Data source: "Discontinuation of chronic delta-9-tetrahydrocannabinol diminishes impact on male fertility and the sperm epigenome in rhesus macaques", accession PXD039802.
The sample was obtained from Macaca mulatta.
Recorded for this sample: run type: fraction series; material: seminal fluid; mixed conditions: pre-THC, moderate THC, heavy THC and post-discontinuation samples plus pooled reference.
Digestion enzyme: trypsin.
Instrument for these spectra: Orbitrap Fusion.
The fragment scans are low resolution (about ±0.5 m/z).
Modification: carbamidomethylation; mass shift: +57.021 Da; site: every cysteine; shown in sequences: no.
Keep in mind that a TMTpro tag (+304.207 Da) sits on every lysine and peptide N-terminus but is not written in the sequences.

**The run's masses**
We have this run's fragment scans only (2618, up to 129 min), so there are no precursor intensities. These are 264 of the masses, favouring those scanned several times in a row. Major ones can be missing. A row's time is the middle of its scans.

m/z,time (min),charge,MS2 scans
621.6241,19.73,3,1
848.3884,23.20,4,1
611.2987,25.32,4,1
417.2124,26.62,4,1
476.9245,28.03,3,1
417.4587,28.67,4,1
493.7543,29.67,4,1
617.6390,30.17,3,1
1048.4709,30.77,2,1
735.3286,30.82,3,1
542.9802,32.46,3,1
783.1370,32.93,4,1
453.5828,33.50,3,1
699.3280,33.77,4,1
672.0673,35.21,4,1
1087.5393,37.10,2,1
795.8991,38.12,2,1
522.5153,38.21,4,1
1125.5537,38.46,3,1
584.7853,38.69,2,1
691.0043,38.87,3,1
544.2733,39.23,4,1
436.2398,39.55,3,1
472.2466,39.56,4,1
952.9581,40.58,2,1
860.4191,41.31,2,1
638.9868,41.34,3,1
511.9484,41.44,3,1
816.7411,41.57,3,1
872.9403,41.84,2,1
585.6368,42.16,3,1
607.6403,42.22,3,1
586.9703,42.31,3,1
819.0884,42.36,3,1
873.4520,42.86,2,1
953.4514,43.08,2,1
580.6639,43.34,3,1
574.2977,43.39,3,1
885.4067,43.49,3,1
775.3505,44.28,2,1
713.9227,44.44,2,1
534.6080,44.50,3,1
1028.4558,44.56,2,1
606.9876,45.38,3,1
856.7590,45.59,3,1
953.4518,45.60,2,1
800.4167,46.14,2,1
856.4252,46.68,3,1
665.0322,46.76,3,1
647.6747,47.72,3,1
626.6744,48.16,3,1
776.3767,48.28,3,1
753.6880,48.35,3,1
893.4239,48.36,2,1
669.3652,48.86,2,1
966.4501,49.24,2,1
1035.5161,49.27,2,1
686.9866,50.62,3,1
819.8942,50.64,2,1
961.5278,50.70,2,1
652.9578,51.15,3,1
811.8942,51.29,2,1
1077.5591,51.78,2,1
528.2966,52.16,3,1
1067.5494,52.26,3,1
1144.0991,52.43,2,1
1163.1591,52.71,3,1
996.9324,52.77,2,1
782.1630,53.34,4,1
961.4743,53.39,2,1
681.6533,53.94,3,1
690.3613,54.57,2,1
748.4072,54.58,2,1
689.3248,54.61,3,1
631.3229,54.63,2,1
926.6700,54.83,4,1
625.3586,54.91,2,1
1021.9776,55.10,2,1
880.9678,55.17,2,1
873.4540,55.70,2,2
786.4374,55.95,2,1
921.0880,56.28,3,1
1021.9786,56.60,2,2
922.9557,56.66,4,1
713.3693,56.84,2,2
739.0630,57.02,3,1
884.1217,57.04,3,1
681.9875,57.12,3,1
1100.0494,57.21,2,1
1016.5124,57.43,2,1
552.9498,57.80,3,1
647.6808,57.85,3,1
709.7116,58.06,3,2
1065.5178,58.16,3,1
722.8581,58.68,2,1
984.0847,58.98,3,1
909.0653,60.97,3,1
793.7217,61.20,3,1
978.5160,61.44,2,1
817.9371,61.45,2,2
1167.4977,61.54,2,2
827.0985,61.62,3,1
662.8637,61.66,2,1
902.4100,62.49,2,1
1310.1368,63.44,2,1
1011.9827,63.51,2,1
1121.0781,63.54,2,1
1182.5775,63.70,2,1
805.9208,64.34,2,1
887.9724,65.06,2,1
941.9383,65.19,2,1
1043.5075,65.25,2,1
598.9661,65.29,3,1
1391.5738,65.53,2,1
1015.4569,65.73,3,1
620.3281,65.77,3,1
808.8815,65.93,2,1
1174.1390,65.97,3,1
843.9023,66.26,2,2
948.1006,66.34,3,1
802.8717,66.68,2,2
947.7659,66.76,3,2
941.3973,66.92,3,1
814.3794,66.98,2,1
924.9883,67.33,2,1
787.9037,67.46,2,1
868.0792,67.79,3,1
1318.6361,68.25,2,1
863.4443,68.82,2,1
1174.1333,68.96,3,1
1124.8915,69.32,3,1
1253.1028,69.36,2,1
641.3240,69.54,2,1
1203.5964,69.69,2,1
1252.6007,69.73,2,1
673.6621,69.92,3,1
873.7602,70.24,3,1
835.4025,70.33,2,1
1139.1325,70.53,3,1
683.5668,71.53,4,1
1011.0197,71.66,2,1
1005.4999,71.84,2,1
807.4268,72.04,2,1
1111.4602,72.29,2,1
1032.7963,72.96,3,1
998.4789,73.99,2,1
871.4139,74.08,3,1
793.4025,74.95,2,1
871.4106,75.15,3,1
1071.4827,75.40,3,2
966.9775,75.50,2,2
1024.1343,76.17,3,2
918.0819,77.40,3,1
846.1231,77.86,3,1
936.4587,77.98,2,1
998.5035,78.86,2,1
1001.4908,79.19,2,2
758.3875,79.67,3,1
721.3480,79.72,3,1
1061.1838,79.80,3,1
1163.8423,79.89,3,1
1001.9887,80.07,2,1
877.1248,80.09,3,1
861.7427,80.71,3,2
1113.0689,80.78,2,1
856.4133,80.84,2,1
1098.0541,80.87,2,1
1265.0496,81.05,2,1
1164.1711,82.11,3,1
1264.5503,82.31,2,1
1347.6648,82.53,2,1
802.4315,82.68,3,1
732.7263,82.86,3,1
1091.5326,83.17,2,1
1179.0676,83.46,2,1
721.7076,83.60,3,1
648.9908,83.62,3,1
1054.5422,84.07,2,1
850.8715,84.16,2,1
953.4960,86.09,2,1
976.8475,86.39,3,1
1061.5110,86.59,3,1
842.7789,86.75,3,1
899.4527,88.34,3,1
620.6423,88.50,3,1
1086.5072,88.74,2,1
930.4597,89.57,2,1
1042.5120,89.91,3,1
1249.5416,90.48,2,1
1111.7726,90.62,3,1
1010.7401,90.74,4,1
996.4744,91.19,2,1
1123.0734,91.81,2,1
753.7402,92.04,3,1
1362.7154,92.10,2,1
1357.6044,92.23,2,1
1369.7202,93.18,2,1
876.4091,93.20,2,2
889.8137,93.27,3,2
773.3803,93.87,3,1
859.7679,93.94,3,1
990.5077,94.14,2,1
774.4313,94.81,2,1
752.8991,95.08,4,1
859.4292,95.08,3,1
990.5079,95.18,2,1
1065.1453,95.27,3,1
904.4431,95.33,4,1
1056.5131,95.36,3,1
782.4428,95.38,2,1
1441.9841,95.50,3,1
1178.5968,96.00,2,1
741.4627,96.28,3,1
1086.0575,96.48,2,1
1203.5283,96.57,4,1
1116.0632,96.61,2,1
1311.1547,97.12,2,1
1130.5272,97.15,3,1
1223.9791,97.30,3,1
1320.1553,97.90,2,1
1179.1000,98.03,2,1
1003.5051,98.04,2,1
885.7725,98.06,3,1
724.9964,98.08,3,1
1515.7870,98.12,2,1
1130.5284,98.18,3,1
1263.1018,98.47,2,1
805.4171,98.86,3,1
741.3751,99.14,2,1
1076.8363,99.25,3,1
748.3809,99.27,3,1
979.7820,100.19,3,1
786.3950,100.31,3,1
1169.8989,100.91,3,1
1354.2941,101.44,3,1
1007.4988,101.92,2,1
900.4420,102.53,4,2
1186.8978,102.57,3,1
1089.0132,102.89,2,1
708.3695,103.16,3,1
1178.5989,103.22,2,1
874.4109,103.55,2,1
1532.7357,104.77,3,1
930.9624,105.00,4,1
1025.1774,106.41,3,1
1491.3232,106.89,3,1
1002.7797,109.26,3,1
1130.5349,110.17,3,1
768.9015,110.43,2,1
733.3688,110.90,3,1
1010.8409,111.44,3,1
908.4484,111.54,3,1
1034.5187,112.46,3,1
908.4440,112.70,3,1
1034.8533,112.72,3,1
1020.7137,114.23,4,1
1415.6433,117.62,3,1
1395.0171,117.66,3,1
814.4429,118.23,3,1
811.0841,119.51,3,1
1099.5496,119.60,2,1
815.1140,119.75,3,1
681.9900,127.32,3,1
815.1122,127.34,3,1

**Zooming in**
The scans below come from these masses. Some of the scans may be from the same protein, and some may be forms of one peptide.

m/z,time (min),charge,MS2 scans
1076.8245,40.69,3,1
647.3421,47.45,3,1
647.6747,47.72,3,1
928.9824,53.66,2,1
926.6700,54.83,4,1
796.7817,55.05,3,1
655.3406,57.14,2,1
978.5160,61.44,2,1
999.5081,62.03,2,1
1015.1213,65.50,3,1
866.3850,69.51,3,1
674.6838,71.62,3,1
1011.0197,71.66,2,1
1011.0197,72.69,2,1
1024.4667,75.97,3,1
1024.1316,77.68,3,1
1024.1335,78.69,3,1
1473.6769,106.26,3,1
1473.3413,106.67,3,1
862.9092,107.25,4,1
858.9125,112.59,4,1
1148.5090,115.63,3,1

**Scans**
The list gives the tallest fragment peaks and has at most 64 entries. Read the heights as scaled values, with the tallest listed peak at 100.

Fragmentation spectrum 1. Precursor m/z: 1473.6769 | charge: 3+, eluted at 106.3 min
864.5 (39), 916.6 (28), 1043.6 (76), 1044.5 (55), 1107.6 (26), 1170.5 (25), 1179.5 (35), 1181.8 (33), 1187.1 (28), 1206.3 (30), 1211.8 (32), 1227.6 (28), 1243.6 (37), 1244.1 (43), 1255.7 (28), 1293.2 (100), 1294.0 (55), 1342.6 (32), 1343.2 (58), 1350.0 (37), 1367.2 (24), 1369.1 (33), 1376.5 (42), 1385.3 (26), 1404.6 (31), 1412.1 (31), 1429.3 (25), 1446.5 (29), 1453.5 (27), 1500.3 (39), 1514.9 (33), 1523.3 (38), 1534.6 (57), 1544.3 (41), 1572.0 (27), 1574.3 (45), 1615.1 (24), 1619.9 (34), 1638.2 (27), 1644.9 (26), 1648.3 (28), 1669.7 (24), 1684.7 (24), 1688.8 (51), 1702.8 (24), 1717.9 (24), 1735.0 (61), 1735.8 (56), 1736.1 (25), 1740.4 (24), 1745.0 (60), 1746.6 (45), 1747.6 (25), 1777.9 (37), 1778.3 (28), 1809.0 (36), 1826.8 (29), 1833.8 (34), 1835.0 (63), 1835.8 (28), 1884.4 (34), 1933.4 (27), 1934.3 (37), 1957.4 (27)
Candidate sequences:
  EGIYFEPDCSSEDMDHGVLVVGYGFESTEPDNSK via the M+1 peak	0.90
Peak identities:
864.5 y5
1181.8 y8
1514.9 y11
1735.0 y13
1170.5 y19^2+
1043.6 b6
1255.7 b8
1187.1 b18^2+
1243.6 b19^2+
1342.6 b21^2+
1777.9 b29^2+
1717.9 y13-NH3
1227.6 y20^2+ or a8
1293.2 y21^2+ or b20^2+
1826.8 y30^2+ or b30^2+
1833.8 y14 or b13
1044.5 b6 iso1
1735.8 y13 iso1

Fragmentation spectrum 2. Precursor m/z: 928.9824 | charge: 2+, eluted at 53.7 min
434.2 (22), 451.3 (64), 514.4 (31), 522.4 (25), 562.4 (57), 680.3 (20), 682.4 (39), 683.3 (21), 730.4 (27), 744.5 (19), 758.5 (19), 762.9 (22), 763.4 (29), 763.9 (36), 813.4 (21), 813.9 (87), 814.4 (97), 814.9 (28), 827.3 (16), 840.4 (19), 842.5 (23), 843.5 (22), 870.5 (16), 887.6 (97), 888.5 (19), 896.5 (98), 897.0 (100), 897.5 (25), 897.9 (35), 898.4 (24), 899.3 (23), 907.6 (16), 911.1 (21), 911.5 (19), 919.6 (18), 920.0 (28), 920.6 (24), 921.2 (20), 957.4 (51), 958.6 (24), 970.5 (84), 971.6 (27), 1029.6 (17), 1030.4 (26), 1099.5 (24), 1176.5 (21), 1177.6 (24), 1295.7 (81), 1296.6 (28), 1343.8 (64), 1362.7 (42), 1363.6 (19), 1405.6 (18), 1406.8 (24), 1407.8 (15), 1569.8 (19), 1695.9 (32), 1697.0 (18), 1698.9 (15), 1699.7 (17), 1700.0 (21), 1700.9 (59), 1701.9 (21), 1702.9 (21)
Candidate sequences:
  EQPVEPETEPELR	0.99
Peak identities:
514.4 y4
744.5 y6
970.5 y8
1099.5 y9
1295.7 y11
562.4 b2
758.5 b4
887.6 b5
1343.8 b9
1569.8 b11
1406.8 y12-NH3
870.5 b5-NH3
730.4 a4
920.0 parent-H2O^2+
888.5 b5 iso1
971.6 y8 iso1
1296.6 y11 iso1
1407.8 y12-NH3 iso1

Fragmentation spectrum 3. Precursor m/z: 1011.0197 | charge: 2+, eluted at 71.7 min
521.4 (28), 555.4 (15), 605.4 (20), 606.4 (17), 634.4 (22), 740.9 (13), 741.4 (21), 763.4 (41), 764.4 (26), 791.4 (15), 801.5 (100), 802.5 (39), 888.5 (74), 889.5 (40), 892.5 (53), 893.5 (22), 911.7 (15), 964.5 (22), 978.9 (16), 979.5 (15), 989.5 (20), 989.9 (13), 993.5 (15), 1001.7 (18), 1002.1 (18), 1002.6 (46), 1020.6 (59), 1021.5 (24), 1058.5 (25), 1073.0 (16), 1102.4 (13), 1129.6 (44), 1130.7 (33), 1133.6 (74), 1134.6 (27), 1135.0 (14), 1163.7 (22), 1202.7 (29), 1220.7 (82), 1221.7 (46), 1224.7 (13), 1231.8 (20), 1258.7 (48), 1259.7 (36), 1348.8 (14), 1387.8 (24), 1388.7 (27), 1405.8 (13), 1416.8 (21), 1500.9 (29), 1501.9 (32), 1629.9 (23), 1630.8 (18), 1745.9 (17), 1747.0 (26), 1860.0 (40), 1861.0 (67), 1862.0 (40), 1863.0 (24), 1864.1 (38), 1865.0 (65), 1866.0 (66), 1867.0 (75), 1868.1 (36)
Candidate sequences:
  SELEEQLSPVAEETR	0.99
Peak identities:
605.4 y5
801.5 y7
888.5 y8
1001.7 y9
1129.6 y10
1258.7 y11
1387.8 y12
1500.9 y13
1629.9 y14
521.4 b2
634.4 b3
763.4 b4
892.5 b5
1020.6 b6
1133.6 b7
1220.7 b8
1416.8 b10
1745.9 b13
1202.7 b8-H2O
1002.1 parent-H2O^2+
764.4 b4 iso1
802.5 y7 iso1
889.5 y8 iso1
893.5 b5 iso1
1021.5 b6 iso1
1130.7 y10 iso1
1134.6 b7 iso1
1221.7 b8 iso1
1259.7 y11 iso1
1501.9 y13 iso1
1630.8 y14 iso1

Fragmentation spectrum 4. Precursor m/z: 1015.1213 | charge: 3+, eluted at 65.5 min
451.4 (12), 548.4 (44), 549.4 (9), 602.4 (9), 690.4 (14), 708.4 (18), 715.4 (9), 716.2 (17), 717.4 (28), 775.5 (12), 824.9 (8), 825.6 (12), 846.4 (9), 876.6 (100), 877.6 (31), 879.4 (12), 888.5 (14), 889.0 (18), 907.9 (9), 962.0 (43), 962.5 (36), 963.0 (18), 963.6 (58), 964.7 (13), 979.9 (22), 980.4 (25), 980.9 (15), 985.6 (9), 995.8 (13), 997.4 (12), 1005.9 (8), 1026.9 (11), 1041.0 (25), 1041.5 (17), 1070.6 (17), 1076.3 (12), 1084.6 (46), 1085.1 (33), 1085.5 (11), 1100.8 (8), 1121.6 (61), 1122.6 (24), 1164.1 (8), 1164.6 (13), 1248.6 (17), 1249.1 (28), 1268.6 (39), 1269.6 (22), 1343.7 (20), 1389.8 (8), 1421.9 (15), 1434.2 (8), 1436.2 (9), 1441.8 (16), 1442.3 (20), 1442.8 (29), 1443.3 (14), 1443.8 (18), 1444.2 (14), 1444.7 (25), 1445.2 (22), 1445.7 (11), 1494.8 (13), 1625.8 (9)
Candidate sequences:
  PAEDECDFPEMCTGHSPACPK	0.99
Peak identities:
451.4 y1
548.4 y2
708.4 y3
876.6 y5
963.6 y6
775.5 y11^2+
888.5 y13^2+
962.0 y14^2+
1164.1 y17^2+
602.4 b3
717.4 b4
846.4 b5
1121.6 b7
1268.6 b8
1494.8 b10
1625.8 b11
1041.0 b15^2+
1084.6 b16^2+
1248.6 b19^2+
549.4 y2 iso1
877.6 y5 iso1
964.7 y6 iso1
1122.6 b7 iso1
1269.6 b8 iso1

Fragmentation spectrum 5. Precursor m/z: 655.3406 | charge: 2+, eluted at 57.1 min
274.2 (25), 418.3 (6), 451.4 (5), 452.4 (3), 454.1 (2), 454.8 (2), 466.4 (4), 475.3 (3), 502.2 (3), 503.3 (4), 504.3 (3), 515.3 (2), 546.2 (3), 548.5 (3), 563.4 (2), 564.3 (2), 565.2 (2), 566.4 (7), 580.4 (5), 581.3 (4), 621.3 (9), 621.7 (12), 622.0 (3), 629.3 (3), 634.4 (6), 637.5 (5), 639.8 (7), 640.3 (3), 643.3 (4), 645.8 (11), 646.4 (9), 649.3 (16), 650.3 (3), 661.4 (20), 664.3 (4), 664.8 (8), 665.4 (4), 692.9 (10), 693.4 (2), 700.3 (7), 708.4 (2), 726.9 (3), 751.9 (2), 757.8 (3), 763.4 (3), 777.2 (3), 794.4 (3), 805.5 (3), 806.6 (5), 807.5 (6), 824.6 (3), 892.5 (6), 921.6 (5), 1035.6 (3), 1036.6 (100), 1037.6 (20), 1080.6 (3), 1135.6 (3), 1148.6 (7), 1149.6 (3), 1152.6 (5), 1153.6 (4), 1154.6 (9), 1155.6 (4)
Candidate sequences:
  LGADMEDVR	0.99
Peak identities:
274.2 y2
649.3 y5
892.5 y8
475.3 b2
661.4 b4
921.6 b6
1036.6 b7
1135.6 b8
646.4 parent-H2O^2+
650.3 y5 iso1
1037.6 b7 iso1

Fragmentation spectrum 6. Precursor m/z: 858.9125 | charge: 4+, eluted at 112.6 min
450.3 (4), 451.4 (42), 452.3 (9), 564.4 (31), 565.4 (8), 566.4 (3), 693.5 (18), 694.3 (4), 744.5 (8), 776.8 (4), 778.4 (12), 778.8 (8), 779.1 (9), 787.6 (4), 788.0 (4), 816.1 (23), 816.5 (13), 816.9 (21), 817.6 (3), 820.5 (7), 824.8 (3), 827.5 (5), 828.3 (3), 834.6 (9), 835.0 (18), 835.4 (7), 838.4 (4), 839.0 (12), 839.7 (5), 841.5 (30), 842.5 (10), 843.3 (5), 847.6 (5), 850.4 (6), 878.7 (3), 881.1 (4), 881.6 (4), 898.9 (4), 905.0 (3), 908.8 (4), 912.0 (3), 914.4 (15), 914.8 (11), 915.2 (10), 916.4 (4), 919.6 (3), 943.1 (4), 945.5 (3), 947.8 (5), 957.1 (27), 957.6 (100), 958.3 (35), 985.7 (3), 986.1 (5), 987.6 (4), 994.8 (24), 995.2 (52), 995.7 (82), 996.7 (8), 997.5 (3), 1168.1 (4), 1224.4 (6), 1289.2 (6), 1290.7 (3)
Candidate sequences:
  DIGHTHDDDIEETYEEELMYEIK	0.90
Peak identities:
451.4 y1
564.4 y2
693.5 y3
987.6 y5
841.5 b12^2+
778.4 b17^3+
816.1 b18^3+
1289.2 b19^2+
914.4 b20^3+
957.1 b21^3+
995.2 b22^3+
452.3 y1 iso1
565.4 y2 iso1
694.3 y3 iso1

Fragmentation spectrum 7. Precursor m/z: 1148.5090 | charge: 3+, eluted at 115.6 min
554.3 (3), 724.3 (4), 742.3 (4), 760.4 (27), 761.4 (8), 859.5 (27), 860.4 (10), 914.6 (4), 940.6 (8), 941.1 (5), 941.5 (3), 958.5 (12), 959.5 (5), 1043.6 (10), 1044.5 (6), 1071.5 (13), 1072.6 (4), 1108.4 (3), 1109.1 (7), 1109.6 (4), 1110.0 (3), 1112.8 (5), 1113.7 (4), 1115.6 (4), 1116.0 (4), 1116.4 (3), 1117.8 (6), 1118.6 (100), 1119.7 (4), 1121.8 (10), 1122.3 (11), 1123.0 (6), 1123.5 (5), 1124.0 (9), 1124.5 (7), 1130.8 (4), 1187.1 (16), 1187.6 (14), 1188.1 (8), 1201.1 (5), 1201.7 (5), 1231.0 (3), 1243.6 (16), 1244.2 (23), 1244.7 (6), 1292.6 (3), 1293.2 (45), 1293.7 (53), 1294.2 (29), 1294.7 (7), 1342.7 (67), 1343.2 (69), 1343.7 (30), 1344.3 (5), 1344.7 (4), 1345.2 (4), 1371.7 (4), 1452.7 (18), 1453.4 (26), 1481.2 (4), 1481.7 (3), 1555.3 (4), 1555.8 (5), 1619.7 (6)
Candidate sequences:
  EGIYFEPDCSSEDMDHGVLVVGYGFEST	0.90
Peak identities:
760.4 y7
859.5 y8
958.5 y9
1071.5 y10
1201.1 y22^2+
914.6 b5
1043.6 b6
1109.1 b16^2+
1187.1 b18^2+
1243.6 b19^2+
1293.2 b20^2+
1342.7 b21^2+
1452.7 b23^2+
1481.2 b24^2+
742.3 y7-H2O
940.6 y9-H2O
761.4 y7 iso1
860.4 y8 iso1
959.5 y9 iso1
1044.5 b6 iso1
1072.6 y10 iso1

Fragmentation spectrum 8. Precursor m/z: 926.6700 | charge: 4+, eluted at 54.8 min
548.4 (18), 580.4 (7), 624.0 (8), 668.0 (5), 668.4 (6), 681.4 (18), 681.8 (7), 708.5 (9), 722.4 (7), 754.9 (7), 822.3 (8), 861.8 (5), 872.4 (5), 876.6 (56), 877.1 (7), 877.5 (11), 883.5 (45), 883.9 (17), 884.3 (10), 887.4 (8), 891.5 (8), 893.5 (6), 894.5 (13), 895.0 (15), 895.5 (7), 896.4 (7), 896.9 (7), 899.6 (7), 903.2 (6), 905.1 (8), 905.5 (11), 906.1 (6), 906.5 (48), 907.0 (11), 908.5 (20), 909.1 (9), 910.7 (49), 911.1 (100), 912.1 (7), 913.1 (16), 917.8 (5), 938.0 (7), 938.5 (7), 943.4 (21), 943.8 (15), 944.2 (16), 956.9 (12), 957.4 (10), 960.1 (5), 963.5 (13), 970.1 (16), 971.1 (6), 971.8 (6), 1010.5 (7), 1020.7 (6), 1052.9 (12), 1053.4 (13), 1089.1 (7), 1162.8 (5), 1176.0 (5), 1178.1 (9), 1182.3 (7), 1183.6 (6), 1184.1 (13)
Compared with scan 4, this peptide measures about 660.31 Da heavier. Recurring here: that scan's y2, y3, y5 and y6.
Candidate sequences:
  AGSICRPAEDECDFPEM(+15.99)CTGHSPACPK	0.90
Peak identities:
548.4 y2
708.5 y3
876.6 y5
963.5 y6
896.4 y13^2+
970.1 y14^2+
624.0 b9^2+
681.4 b10^2+
883.5 b13^2+
956.9 b14^2+
943.8 b22^3+

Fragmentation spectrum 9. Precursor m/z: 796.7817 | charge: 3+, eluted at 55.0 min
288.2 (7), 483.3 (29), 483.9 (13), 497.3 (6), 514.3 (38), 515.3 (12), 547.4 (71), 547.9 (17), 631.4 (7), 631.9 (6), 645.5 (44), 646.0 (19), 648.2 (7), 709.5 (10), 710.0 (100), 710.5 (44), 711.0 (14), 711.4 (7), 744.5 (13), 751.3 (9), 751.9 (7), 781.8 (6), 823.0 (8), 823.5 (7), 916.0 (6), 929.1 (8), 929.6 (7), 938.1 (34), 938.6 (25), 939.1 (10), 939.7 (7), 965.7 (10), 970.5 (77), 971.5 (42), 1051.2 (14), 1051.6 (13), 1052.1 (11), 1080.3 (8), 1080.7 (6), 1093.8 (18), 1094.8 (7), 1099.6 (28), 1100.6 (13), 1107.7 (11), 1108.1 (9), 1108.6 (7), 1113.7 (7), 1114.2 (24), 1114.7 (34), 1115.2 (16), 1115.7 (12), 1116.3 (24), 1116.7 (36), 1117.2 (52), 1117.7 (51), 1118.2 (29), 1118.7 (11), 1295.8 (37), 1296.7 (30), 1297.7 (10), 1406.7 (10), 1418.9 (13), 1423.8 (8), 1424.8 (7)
Against scan 2, this peptide measures about 531.37 Da heavier. Shared peaks include that scan's y4, y6, y8, y9 and y11. Shifted by that mass: scan 2's b2 to 1093.8 (b4 here), b5 to 1418.9 (b7 here).
Candidate sequences:
  KVEQPVEPETEPELR	0.99
Peak identities:
288.2 y2
514.3 y4
744.5 y6
970.5 y8
1099.6 y9
1295.8 y11
1423.8 y12
965.7 b3
483.3 b3^2+
1093.8 b4
547.4 b4^2+
645.5 b6^2+
1418.9 b7
710.0 b7^2+
823.0 b9^2+
938.1 b11^2+
1051.2 b13^2+
1107.7 b14^2+
497.3 y4-NH3
1406.7 y12-NH3
929.1 b11-H2O^2+
515.3 y4 iso1
971.5 y8 iso1
1094.8 b4 iso1
1100.6 y9 iso1
1296.7 y11 iso1
1424.8 y12 iso1

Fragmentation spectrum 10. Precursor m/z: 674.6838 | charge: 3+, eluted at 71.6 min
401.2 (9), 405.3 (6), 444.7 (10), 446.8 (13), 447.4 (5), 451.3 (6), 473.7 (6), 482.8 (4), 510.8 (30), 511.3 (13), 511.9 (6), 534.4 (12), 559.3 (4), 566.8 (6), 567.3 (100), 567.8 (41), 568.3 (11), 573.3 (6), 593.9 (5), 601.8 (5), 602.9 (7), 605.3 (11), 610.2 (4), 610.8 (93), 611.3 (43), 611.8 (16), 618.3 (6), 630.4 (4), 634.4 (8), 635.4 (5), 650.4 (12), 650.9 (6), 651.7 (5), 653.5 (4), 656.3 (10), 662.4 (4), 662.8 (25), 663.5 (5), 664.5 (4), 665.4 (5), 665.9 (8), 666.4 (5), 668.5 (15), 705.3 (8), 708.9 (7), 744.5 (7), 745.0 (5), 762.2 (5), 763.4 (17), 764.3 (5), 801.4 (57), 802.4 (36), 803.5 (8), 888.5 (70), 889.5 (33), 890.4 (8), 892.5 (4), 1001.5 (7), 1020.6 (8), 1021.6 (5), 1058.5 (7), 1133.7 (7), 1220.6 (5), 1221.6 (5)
Candidate sequences:
  SELEEQLSPVAEETR via the M+1 peak	0.99
Peak identities:
405.3 y3
534.4 y4
605.3 y5
801.4 y7
401.2 y7^2+
888.5 y8
444.7 y8^2+
1001.5 y9
634.4 b3
763.4 b4
892.5 b5
446.8 b5^2+
1020.6 b6
510.8 b6^2+
1133.7 b7
567.3 b7^2+
1220.6 b8
610.8 b8^2+
708.9 b10^2+
744.5 b11^2+
601.8 b8-H2O^2+
650.4 b9-H2O^2+
668.5 parent-H2O^3+
764.3 b4 iso1
802.4 y7 iso1
889.5 y8 iso1
1021.6 b6 iso1

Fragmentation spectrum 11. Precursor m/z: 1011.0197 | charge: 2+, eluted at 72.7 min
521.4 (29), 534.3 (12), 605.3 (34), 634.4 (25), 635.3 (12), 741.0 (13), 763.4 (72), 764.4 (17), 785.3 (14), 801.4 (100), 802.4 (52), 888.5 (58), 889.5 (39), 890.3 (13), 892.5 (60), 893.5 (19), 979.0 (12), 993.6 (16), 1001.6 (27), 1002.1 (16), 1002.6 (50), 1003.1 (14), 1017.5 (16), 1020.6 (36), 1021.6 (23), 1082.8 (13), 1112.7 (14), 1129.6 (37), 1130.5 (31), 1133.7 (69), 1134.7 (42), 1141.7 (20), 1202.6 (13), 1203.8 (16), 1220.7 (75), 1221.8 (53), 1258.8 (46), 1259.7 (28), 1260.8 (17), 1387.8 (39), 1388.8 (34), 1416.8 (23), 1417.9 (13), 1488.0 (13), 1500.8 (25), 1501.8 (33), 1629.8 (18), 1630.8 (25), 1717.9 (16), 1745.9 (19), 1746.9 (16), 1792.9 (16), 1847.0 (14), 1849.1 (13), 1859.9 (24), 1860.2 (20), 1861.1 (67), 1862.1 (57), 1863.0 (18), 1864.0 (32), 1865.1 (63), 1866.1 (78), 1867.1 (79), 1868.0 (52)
Same precursor as scan 3. Recurring here: scan 3's y7, y8, y9, y10, y11, y12, y13 and y14.
Candidate sequences:
  SELEEQLSPVAEETR	0.99
Peak identities:
534.3 y4
605.3 y5
801.4 y7
888.5 y8
1001.6 y9
1129.6 y10
1258.8 y11
1387.8 y12
1500.8 y13
1629.8 y14
521.4 b2
634.4 b3
763.4 b4
892.5 b5
1020.6 b6
1133.7 b7
1220.7 b8
1416.8 b10
1745.9 b13
1847.0 b14
1112.7 y10-NH3
1202.6 b8-H2O
1717.9 a13
1002.1 parent-H2O^2+
635.3 b3 iso1
764.4 b4 iso1
802.4 y7 iso1
889.5 y8 iso1
893.5 b5 iso1
1021.6 b6 iso1
1130.5 y10 iso1
1134.7 b7 iso1
1221.8 b8 iso1
1259.7 y11 iso1
1388.8 y12 iso1
1417.9 b10 iso1
1746.9 b13 iso1

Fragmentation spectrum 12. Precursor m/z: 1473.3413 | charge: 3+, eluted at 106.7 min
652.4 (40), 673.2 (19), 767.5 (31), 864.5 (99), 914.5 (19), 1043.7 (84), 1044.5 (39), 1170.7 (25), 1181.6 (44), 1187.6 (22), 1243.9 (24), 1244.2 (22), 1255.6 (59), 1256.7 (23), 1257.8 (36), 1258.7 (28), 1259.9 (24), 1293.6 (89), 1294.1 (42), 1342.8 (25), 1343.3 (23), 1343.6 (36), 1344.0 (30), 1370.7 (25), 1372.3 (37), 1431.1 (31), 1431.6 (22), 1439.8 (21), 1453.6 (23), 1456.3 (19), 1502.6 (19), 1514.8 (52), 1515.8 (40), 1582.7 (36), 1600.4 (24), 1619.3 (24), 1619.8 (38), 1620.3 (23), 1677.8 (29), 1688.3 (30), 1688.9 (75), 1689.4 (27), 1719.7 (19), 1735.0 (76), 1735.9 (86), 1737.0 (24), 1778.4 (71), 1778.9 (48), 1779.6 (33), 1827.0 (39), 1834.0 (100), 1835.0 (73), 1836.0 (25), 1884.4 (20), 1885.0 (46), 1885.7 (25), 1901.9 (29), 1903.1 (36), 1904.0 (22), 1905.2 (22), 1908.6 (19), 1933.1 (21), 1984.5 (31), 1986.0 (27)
Against scan 7, the neutral mass is about 974.50 Da heavier. Shared peaks include that scan's b5, b6, b19^2+ and b21^2+. Moved by the same mass, divided by the ion's charge: that scan's y7 to 1735.0 (y13 here), y8 to 1834.0 (y14 here), y9 to 1933.1 (y15 here), y22^2+ to 1688.3 (y28^2+ here).
Candidate sequences:
  EGIYFEPDCSSEDMDHGVLVVGYGFESTEPDNSK	0.90
Peak identities:
652.4 y3
864.5 y5
1181.6 y8
1514.8 y11
1677.8 y12
1735.0 y13
1834.0 y14
1933.1 y15
1688.3 y28^2+
914.5 b5
1043.7 b6
1255.6 b8
1502.6 b10
1243.9 b19^2+
1342.8 b21^2+
1619.3 b26^2+
1984.5 b33^2+
1439.8 y10-H2O
767.5 y4 or b4
1044.5 b6 iso1
1256.7 b8 iso1
1515.8 y11 iso1
1735.9 y13 iso1
1835.0 y14 iso1

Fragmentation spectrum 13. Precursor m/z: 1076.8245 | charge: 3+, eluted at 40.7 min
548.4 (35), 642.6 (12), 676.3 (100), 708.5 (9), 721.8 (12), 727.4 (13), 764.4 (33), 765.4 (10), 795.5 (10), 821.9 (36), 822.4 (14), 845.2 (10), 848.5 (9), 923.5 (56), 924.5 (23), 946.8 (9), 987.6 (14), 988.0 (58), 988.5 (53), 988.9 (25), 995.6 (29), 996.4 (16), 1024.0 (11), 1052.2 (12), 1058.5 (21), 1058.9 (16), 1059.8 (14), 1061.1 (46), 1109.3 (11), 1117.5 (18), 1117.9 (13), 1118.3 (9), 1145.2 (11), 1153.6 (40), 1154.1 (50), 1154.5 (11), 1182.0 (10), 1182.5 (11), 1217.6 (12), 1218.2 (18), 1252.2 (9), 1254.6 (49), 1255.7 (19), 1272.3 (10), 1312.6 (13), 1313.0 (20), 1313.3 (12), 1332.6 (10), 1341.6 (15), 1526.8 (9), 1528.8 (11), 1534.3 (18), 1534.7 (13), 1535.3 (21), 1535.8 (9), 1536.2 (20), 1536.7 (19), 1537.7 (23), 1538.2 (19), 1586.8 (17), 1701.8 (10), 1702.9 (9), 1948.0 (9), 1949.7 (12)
Candidate sequences:
  SQQCDGKDDCGDGSDEASCPK	0.99
Peak identities:
548.4 y2
708.5 y3
795.5 y4
995.6 y6
1254.6 y9
1586.8 y12
1701.8 y13
1153.6 y16^2+
946.8 y20^3+
923.5 b5
764.4 b8^2+
821.9 b9^2+
988.0 b12^2+
1117.5 b15^2+
1182.5 b16^2+
1217.6 b17^2+
848.5 y5-H2O
1252.2 b18-H2O^2+
924.5 b5 iso1
1255.7 y9 iso1
1702.9 y13 iso1

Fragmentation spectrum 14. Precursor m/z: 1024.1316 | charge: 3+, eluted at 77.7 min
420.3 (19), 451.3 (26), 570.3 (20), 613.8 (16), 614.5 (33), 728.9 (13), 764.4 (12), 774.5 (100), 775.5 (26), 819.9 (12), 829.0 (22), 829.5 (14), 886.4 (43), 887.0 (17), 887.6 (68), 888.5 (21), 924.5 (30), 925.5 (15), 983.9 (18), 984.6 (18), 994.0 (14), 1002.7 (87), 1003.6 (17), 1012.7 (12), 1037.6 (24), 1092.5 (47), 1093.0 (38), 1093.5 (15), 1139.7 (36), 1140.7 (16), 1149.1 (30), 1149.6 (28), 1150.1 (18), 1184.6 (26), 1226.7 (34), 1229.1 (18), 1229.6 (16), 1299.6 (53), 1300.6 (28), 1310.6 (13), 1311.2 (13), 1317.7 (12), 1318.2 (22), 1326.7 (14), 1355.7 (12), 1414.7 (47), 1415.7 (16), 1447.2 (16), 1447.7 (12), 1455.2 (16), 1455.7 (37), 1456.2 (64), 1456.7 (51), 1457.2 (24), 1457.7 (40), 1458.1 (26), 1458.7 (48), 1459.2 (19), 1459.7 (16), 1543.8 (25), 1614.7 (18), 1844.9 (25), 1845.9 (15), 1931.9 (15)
Candidate sequences:
  DQCSELFDDEATESHDICYK	0.99
Peak identities:
451.3 y1
614.5 y2
774.5 y3
887.6 y4
1002.7 y5
1139.7 y6
570.3 y6^2+
1226.7 y7
613.8 y7^2+
1355.7 y8
1456.7 y9
764.4 y10^2+
829.0 y11^2+
886.4 y12^2+
420.3 b1
924.5 b5
1037.6 b6
1184.6 b7
1299.6 b8
1414.7 b9
1543.8 b10
1614.7 b11
1844.9 b13
1931.9 b14
1092.5 b16^2+
1149.1 b17^2+
1229.1 b18^2+
1310.6 b19^2+
984.6 y5-H2O
819.9 y11-H2O^2+
775.5 y3 iso1
888.5 y4 iso1
925.5 b5 iso1
1003.6 y5 iso1
1140.7 y6 iso1
1300.6 b8 iso1
1415.7 b9 iso1
1845.9 b13 iso1

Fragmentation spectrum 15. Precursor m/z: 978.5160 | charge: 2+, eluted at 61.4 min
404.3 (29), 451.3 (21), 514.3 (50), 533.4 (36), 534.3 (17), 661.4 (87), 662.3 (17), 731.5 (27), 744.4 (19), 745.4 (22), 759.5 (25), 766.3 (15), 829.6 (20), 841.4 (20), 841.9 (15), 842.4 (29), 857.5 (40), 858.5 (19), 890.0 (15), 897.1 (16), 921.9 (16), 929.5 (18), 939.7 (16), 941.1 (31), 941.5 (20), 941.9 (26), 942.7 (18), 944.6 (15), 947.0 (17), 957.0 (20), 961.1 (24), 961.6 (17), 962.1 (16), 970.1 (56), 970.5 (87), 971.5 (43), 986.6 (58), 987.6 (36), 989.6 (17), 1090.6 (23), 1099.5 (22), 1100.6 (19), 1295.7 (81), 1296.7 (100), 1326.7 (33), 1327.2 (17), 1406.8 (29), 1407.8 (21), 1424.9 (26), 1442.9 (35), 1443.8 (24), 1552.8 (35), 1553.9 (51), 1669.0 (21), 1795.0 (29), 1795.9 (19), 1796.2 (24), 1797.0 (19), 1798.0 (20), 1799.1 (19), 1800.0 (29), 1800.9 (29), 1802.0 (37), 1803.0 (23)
Compared with scan 2, the neutral mass is about 99.07 Da heavier. Shared peaks include that scan's y4, y6, y8, y9 and y11. Shifted by that mass: that scan's b2 to 661.4 (b3 here), b4 to 857.5 (b5 here), b5 to 986.6 (b6 here), b9 to 1442.9 (b10 here), b11 to 1669.0 (b12 here).
Candidate sequences:
  VEQPVEPETEPELR	0.99
Peak identities:
514.3 y4
744.4 y6
970.5 y8
1099.5 y9
1295.7 y11
1552.8 y13
404.3 b1
533.4 b2
661.4 b3
857.5 b5
986.6 b6
1442.9 b10
1669.0 b12
1296.7 b9-NH3
1424.9 b10-H2O
829.6 a5
662.3 b3 iso1
858.5 b5 iso1
971.5 y8 iso1
987.6 b6 iso1
1100.6 y9 iso1
1443.8 b10 iso1

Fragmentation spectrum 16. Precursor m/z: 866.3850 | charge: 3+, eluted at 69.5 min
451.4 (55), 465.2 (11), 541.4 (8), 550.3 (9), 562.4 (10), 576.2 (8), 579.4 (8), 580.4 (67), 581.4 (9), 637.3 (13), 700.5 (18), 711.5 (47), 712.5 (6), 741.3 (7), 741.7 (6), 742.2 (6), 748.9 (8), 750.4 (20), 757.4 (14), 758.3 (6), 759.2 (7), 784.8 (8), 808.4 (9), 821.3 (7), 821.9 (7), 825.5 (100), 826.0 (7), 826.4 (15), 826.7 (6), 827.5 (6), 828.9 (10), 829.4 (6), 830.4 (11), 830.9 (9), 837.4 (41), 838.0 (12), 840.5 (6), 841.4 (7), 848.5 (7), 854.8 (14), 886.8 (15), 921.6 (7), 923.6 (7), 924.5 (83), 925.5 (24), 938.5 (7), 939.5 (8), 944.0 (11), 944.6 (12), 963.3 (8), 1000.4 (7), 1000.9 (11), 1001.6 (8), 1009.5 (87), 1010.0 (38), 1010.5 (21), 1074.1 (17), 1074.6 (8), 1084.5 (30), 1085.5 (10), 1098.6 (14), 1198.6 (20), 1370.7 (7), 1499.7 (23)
Candidate sequences:
  CGDGMVCNN(+0.98)GECLNMEK	0.90
Peak identities:
451.4 y1
580.4 y2
711.5 y3
938.5 y5
1098.6 y6
700.5 y9^2+
757.4 y10^2+
837.4 y11^2+
465.2 b1
637.3 b3
924.5 b6
1084.5 b7
1198.6 b8
1370.7 b10
1499.7 b11
750.4 b11^2+
830.4 b12^2+
1009.5 b15^2+
1074.1 b16^2+
562.4 y2-H2O
921.6 y5-NH3
741.3 b11-H2O^2+
821.3 b12-H2O^2+
1000.4 b15-H2O^2+
825.5 y4 or b5
886.8 b13^2+ or y12^2+
581.4 y2 iso1
712.5 y3 iso1
925.5 b6 iso1
1085.5 b7 iso1

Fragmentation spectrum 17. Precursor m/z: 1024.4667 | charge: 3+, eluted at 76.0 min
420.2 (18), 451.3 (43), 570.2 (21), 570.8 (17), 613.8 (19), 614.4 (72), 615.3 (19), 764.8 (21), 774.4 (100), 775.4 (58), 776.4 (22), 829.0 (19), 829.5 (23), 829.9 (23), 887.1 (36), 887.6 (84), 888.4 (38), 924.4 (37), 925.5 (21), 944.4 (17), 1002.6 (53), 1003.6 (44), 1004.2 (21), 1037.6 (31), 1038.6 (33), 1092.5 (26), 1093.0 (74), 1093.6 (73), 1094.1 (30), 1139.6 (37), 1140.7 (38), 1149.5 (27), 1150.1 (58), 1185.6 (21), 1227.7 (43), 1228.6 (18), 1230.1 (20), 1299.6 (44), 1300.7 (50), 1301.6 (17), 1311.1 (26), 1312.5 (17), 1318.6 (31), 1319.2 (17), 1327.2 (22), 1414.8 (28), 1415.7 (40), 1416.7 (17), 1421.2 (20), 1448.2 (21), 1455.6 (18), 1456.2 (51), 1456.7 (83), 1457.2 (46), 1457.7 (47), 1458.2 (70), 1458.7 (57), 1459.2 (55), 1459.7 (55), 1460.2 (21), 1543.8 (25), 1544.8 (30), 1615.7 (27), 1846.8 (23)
Candidate sequences: unidentified

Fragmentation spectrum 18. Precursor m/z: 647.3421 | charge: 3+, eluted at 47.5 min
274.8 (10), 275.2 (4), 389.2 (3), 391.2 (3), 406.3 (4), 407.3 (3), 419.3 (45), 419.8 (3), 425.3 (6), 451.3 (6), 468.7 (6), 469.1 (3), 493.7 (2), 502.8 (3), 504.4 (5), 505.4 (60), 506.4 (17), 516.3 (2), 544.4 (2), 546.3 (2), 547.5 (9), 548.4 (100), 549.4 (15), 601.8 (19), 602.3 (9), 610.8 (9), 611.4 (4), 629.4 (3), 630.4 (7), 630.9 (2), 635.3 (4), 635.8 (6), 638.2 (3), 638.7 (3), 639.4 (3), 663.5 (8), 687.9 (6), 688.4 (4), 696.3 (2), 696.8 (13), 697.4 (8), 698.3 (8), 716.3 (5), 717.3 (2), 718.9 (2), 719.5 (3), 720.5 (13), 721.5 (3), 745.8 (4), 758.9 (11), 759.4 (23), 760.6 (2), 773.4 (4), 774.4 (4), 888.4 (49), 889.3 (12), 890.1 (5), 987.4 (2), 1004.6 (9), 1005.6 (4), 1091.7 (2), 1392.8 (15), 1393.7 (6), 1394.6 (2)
Candidate sequences:
  TVPGDTESEGDPK	0.99
Peak identities:
451.3 y1
548.4 y2
274.8 y2^2+
663.5 y3
720.5 y4
425.3 y5^2+
406.3 b1
505.4 b2
774.4 b5
1004.6 b7
502.8 b7^2+
1091.7 b8
546.3 b8^2+
610.8 b9^2+
639.4 b10^2+
1392.8 b11
696.8 b11^2+
758.9 y12-H2O^2+
601.8 b9-H2O^2+
630.4 b10-H2O^2+
687.9 b11-H2O^2+
506.4 b2 iso1
549.4 y2 iso1
721.5 y4 iso1
1005.6 b7 iso1
1393.7 b11 iso1

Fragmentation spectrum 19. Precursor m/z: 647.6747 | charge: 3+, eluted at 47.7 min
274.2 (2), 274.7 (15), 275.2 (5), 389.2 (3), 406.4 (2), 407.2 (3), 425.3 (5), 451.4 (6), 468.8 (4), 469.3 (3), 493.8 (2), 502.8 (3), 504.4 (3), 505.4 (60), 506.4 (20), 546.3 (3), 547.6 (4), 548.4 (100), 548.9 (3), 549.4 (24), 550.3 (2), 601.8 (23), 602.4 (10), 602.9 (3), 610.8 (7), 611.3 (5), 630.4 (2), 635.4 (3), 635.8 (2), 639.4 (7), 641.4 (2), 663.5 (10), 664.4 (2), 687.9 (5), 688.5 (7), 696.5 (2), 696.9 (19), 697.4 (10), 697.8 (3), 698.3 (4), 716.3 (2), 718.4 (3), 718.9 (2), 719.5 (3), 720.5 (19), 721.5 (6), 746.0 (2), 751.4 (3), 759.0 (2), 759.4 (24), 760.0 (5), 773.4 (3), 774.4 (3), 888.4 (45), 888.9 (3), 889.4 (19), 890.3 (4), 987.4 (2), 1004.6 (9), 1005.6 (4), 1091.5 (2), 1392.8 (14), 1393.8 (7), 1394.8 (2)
Candidate sequences:
  TVPGDTESEGDPK via the M+1 peak	0.99
Peak identities:
451.4 y1
548.4 y2
274.7 y2^2+
663.5 y3
720.5 y4
425.3 y5^2+
468.8 y6^2+
718.4 y11^2+
406.4 b1
505.4 b2
602.4 b3
774.4 b5
1004.6 b7
502.8 b7^2+
1091.5 b8
546.3 b8^2+
610.8 b9^2+
639.4 b10^2+
1392.8 b11
696.9 b11^2+
759.0 y12-H2O^2+
493.8 b7-H2O^2+
601.8 b9-H2O^2+
630.4 b10-H2O^2+
687.9 b11-H2O^2+
506.4 b2 iso1
664.4 y3 iso1
721.5 y4 iso1
1005.6 b7 iso1
1393.8 b11 iso1

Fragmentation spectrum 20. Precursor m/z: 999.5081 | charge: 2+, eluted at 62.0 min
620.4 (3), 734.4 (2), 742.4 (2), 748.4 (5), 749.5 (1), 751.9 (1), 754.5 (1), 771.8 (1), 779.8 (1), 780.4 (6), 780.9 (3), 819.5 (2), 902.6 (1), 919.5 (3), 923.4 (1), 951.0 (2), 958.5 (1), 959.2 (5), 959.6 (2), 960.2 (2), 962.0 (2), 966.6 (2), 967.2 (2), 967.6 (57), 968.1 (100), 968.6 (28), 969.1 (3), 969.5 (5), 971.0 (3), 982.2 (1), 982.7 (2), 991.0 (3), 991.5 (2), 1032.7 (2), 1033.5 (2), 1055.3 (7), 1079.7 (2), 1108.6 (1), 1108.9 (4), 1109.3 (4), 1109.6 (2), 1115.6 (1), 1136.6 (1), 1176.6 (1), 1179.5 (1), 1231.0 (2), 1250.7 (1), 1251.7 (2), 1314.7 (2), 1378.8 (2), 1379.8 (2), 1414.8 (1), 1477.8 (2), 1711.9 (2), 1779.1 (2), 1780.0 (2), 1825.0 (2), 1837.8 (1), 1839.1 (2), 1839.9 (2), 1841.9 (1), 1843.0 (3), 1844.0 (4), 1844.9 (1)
Candidate sequences:
  SEVQAM(+15.99)LGQSTEELR	0.90
Peak identities:
734.4 y6
919.5 y8
620.4 b3
748.4 b4
819.5 b5
1079.7 b7
1136.6 b8
749.5 b4 iso1

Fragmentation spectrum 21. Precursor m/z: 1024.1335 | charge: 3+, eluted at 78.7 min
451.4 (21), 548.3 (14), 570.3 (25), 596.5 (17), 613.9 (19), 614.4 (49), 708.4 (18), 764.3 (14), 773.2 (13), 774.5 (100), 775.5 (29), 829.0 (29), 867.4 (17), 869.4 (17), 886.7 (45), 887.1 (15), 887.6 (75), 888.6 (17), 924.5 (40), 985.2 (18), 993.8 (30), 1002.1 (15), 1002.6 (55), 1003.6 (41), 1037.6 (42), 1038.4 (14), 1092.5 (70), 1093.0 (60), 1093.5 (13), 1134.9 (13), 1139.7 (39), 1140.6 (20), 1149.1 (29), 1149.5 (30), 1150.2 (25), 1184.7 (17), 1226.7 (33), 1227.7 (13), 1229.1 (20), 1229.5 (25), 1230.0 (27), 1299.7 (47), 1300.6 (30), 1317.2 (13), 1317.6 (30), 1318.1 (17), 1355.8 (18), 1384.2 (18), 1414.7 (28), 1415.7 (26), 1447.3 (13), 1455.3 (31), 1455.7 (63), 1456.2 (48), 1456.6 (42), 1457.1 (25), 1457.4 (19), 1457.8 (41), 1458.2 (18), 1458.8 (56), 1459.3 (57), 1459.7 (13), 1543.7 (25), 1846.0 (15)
The same precursor as scan 14. The peaks in common include scan 14's y6, y6^2+, y7, y7^2+, y8, y10^2+, y11^2+ and y12^2+.
Candidate sequences:
  DQCSELFDDEATESHDICYK	0.99
Peak identities:
451.4 y1
614.4 y2
774.5 y3
887.6 y4
1002.6 y5
1139.7 y6
570.3 y6^2+
1226.7 y7
613.9 y7^2+
1355.8 y8
764.3 y10^2+
829.0 y11^2+
886.7 y12^2+
548.3 b2
708.4 b3
924.5 b5
1037.6 b6
1184.7 b7
1299.7 b8
1414.7 b9
1543.7 b10
1092.5 b16^2+
1149.1 b17^2+
1229.1 b18^2+
596.5 y2-H2O
1317.2 y19-H2O^2+
775.5 y3 iso1
888.6 y4 iso1
1003.6 y5 iso1
1038.4 b6 iso1
1140.6 y6 iso1
1227.7 y7 iso1
1300.6 b8 iso1
1415.7 b9 iso1

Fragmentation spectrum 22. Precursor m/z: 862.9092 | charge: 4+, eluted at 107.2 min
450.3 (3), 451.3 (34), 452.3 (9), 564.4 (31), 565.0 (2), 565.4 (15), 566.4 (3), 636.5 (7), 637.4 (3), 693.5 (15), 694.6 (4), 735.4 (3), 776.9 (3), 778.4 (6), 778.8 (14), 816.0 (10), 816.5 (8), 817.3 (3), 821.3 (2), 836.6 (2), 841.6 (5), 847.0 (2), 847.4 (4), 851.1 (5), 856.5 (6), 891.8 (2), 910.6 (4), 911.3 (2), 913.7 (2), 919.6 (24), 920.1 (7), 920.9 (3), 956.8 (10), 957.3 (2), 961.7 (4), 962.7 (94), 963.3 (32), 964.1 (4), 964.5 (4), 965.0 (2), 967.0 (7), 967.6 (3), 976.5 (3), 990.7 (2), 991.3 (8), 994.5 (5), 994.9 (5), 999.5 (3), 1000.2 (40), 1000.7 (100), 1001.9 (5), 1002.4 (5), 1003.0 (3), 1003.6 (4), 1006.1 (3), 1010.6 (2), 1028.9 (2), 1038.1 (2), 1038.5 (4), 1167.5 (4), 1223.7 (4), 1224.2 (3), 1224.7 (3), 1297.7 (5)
Relative to scan 6, this peptide measures about 15.99 Da heavier. The peaks in common include that scan's b17^3+, b18^3+, y1, y2 and y3. Moved by the same mass, divided by the ion's charge: that scan's b20^3+ to 919.6, b21^3+ to 962.7, b22^3+ to 1000.2.
Candidate sequences:
  DIGHTHDDDIEETYEEELM(+15.99)YEIK	0.99
Peak identities:
451.3 y1
564.4 y2
693.5 y3
856.5 y4
776.9 b11^2+
1038.1 b15^2+
778.8 b17^3+
1223.7 b18^2+
816.0 b18^3+
919.6 b20^3+
962.7 b21^3+
1000.2 b22^3+
956.8 b21-H2O^3+
452.3 y1 iso1
694.6 y3 iso1

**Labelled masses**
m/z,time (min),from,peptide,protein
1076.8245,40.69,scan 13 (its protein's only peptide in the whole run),SQQCDGKDDCGDGSDEASCPK,ST14 (rests on one peptide)
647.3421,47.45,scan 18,TVPGDTESEGDPK,ADAM7
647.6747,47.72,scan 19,TVPGDTESEGDPK via the M+1 peak,ADAM7
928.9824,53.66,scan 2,EQPVEPETEPELR,APOE
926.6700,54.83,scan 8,AGSICRPAEDECDFPEM(+15.99)CTGHSPACPK,ADAM7
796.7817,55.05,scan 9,KVEQPVEPETEPELR,APOE
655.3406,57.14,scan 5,LGADMEDVR,APOE
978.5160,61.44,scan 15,VEQPVEPETEPELR,APOE
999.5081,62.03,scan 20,SEVQAM(+15.99)LGQSTEELR,APOE
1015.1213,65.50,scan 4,PAEDECDFPEMCTGHSPACPK,ADAM7
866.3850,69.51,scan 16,CGDGMVCNN(+0.98)GECLNMEK,ADAM7
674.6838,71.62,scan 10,SELEEQLSPVAEETR via the M+1 peak,APOE
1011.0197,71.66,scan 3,SELEEQLSPVAEETR,APOE
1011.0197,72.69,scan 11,SELEEQLSPVAEETR,APOE
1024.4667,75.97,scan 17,unlabelled,-
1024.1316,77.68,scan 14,DQCSELFDDEATESHDICYK,ADAM7
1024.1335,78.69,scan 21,DQCSELFDDEATESHDICYK,ADAM7
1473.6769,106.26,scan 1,EGIYFEPDCSSEDMDHGVLVVGYGFESTEPDNSK via the M+1 peak,CTSL
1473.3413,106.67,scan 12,EGIYFEPDCSSEDMDHGVLVVGYGFESTEPDNSK,CTSL
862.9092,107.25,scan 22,DIGHTHDDDIEETYEEELM(+15.99)YEIK,ADAM7
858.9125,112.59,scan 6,DIGHTHDDDIEETYEEELMYEIK,ADAM7
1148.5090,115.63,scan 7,EGIYFEPDCSSEDMDHGVLVVGYGFEST,CTSL

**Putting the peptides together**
- Scans 1, 7 and 12: 2 peptides of Cathepsin L (CTSL, F6VSF4). These scans cover residues 261-294 of its 333 residues.
- Scans 2, 3, 5, 9, 10, 11, 15 and 20: 6 peptides of Apolipoprotein E (APOE, Q28502). These scans cover residues 19-33, 94-108, 122-130 and 138-152 of its 295 residues.
- Scans 4, 6, 8, 14, 16, 18, 19, 21 and 22: 6 peptides of ADAM metallopeptidase domain 7 (ADAM7, A0A5K1VF20). These scans cover residues 42-64, 179-191, 456-482, 509-528 and 610-626 of its 776 residues.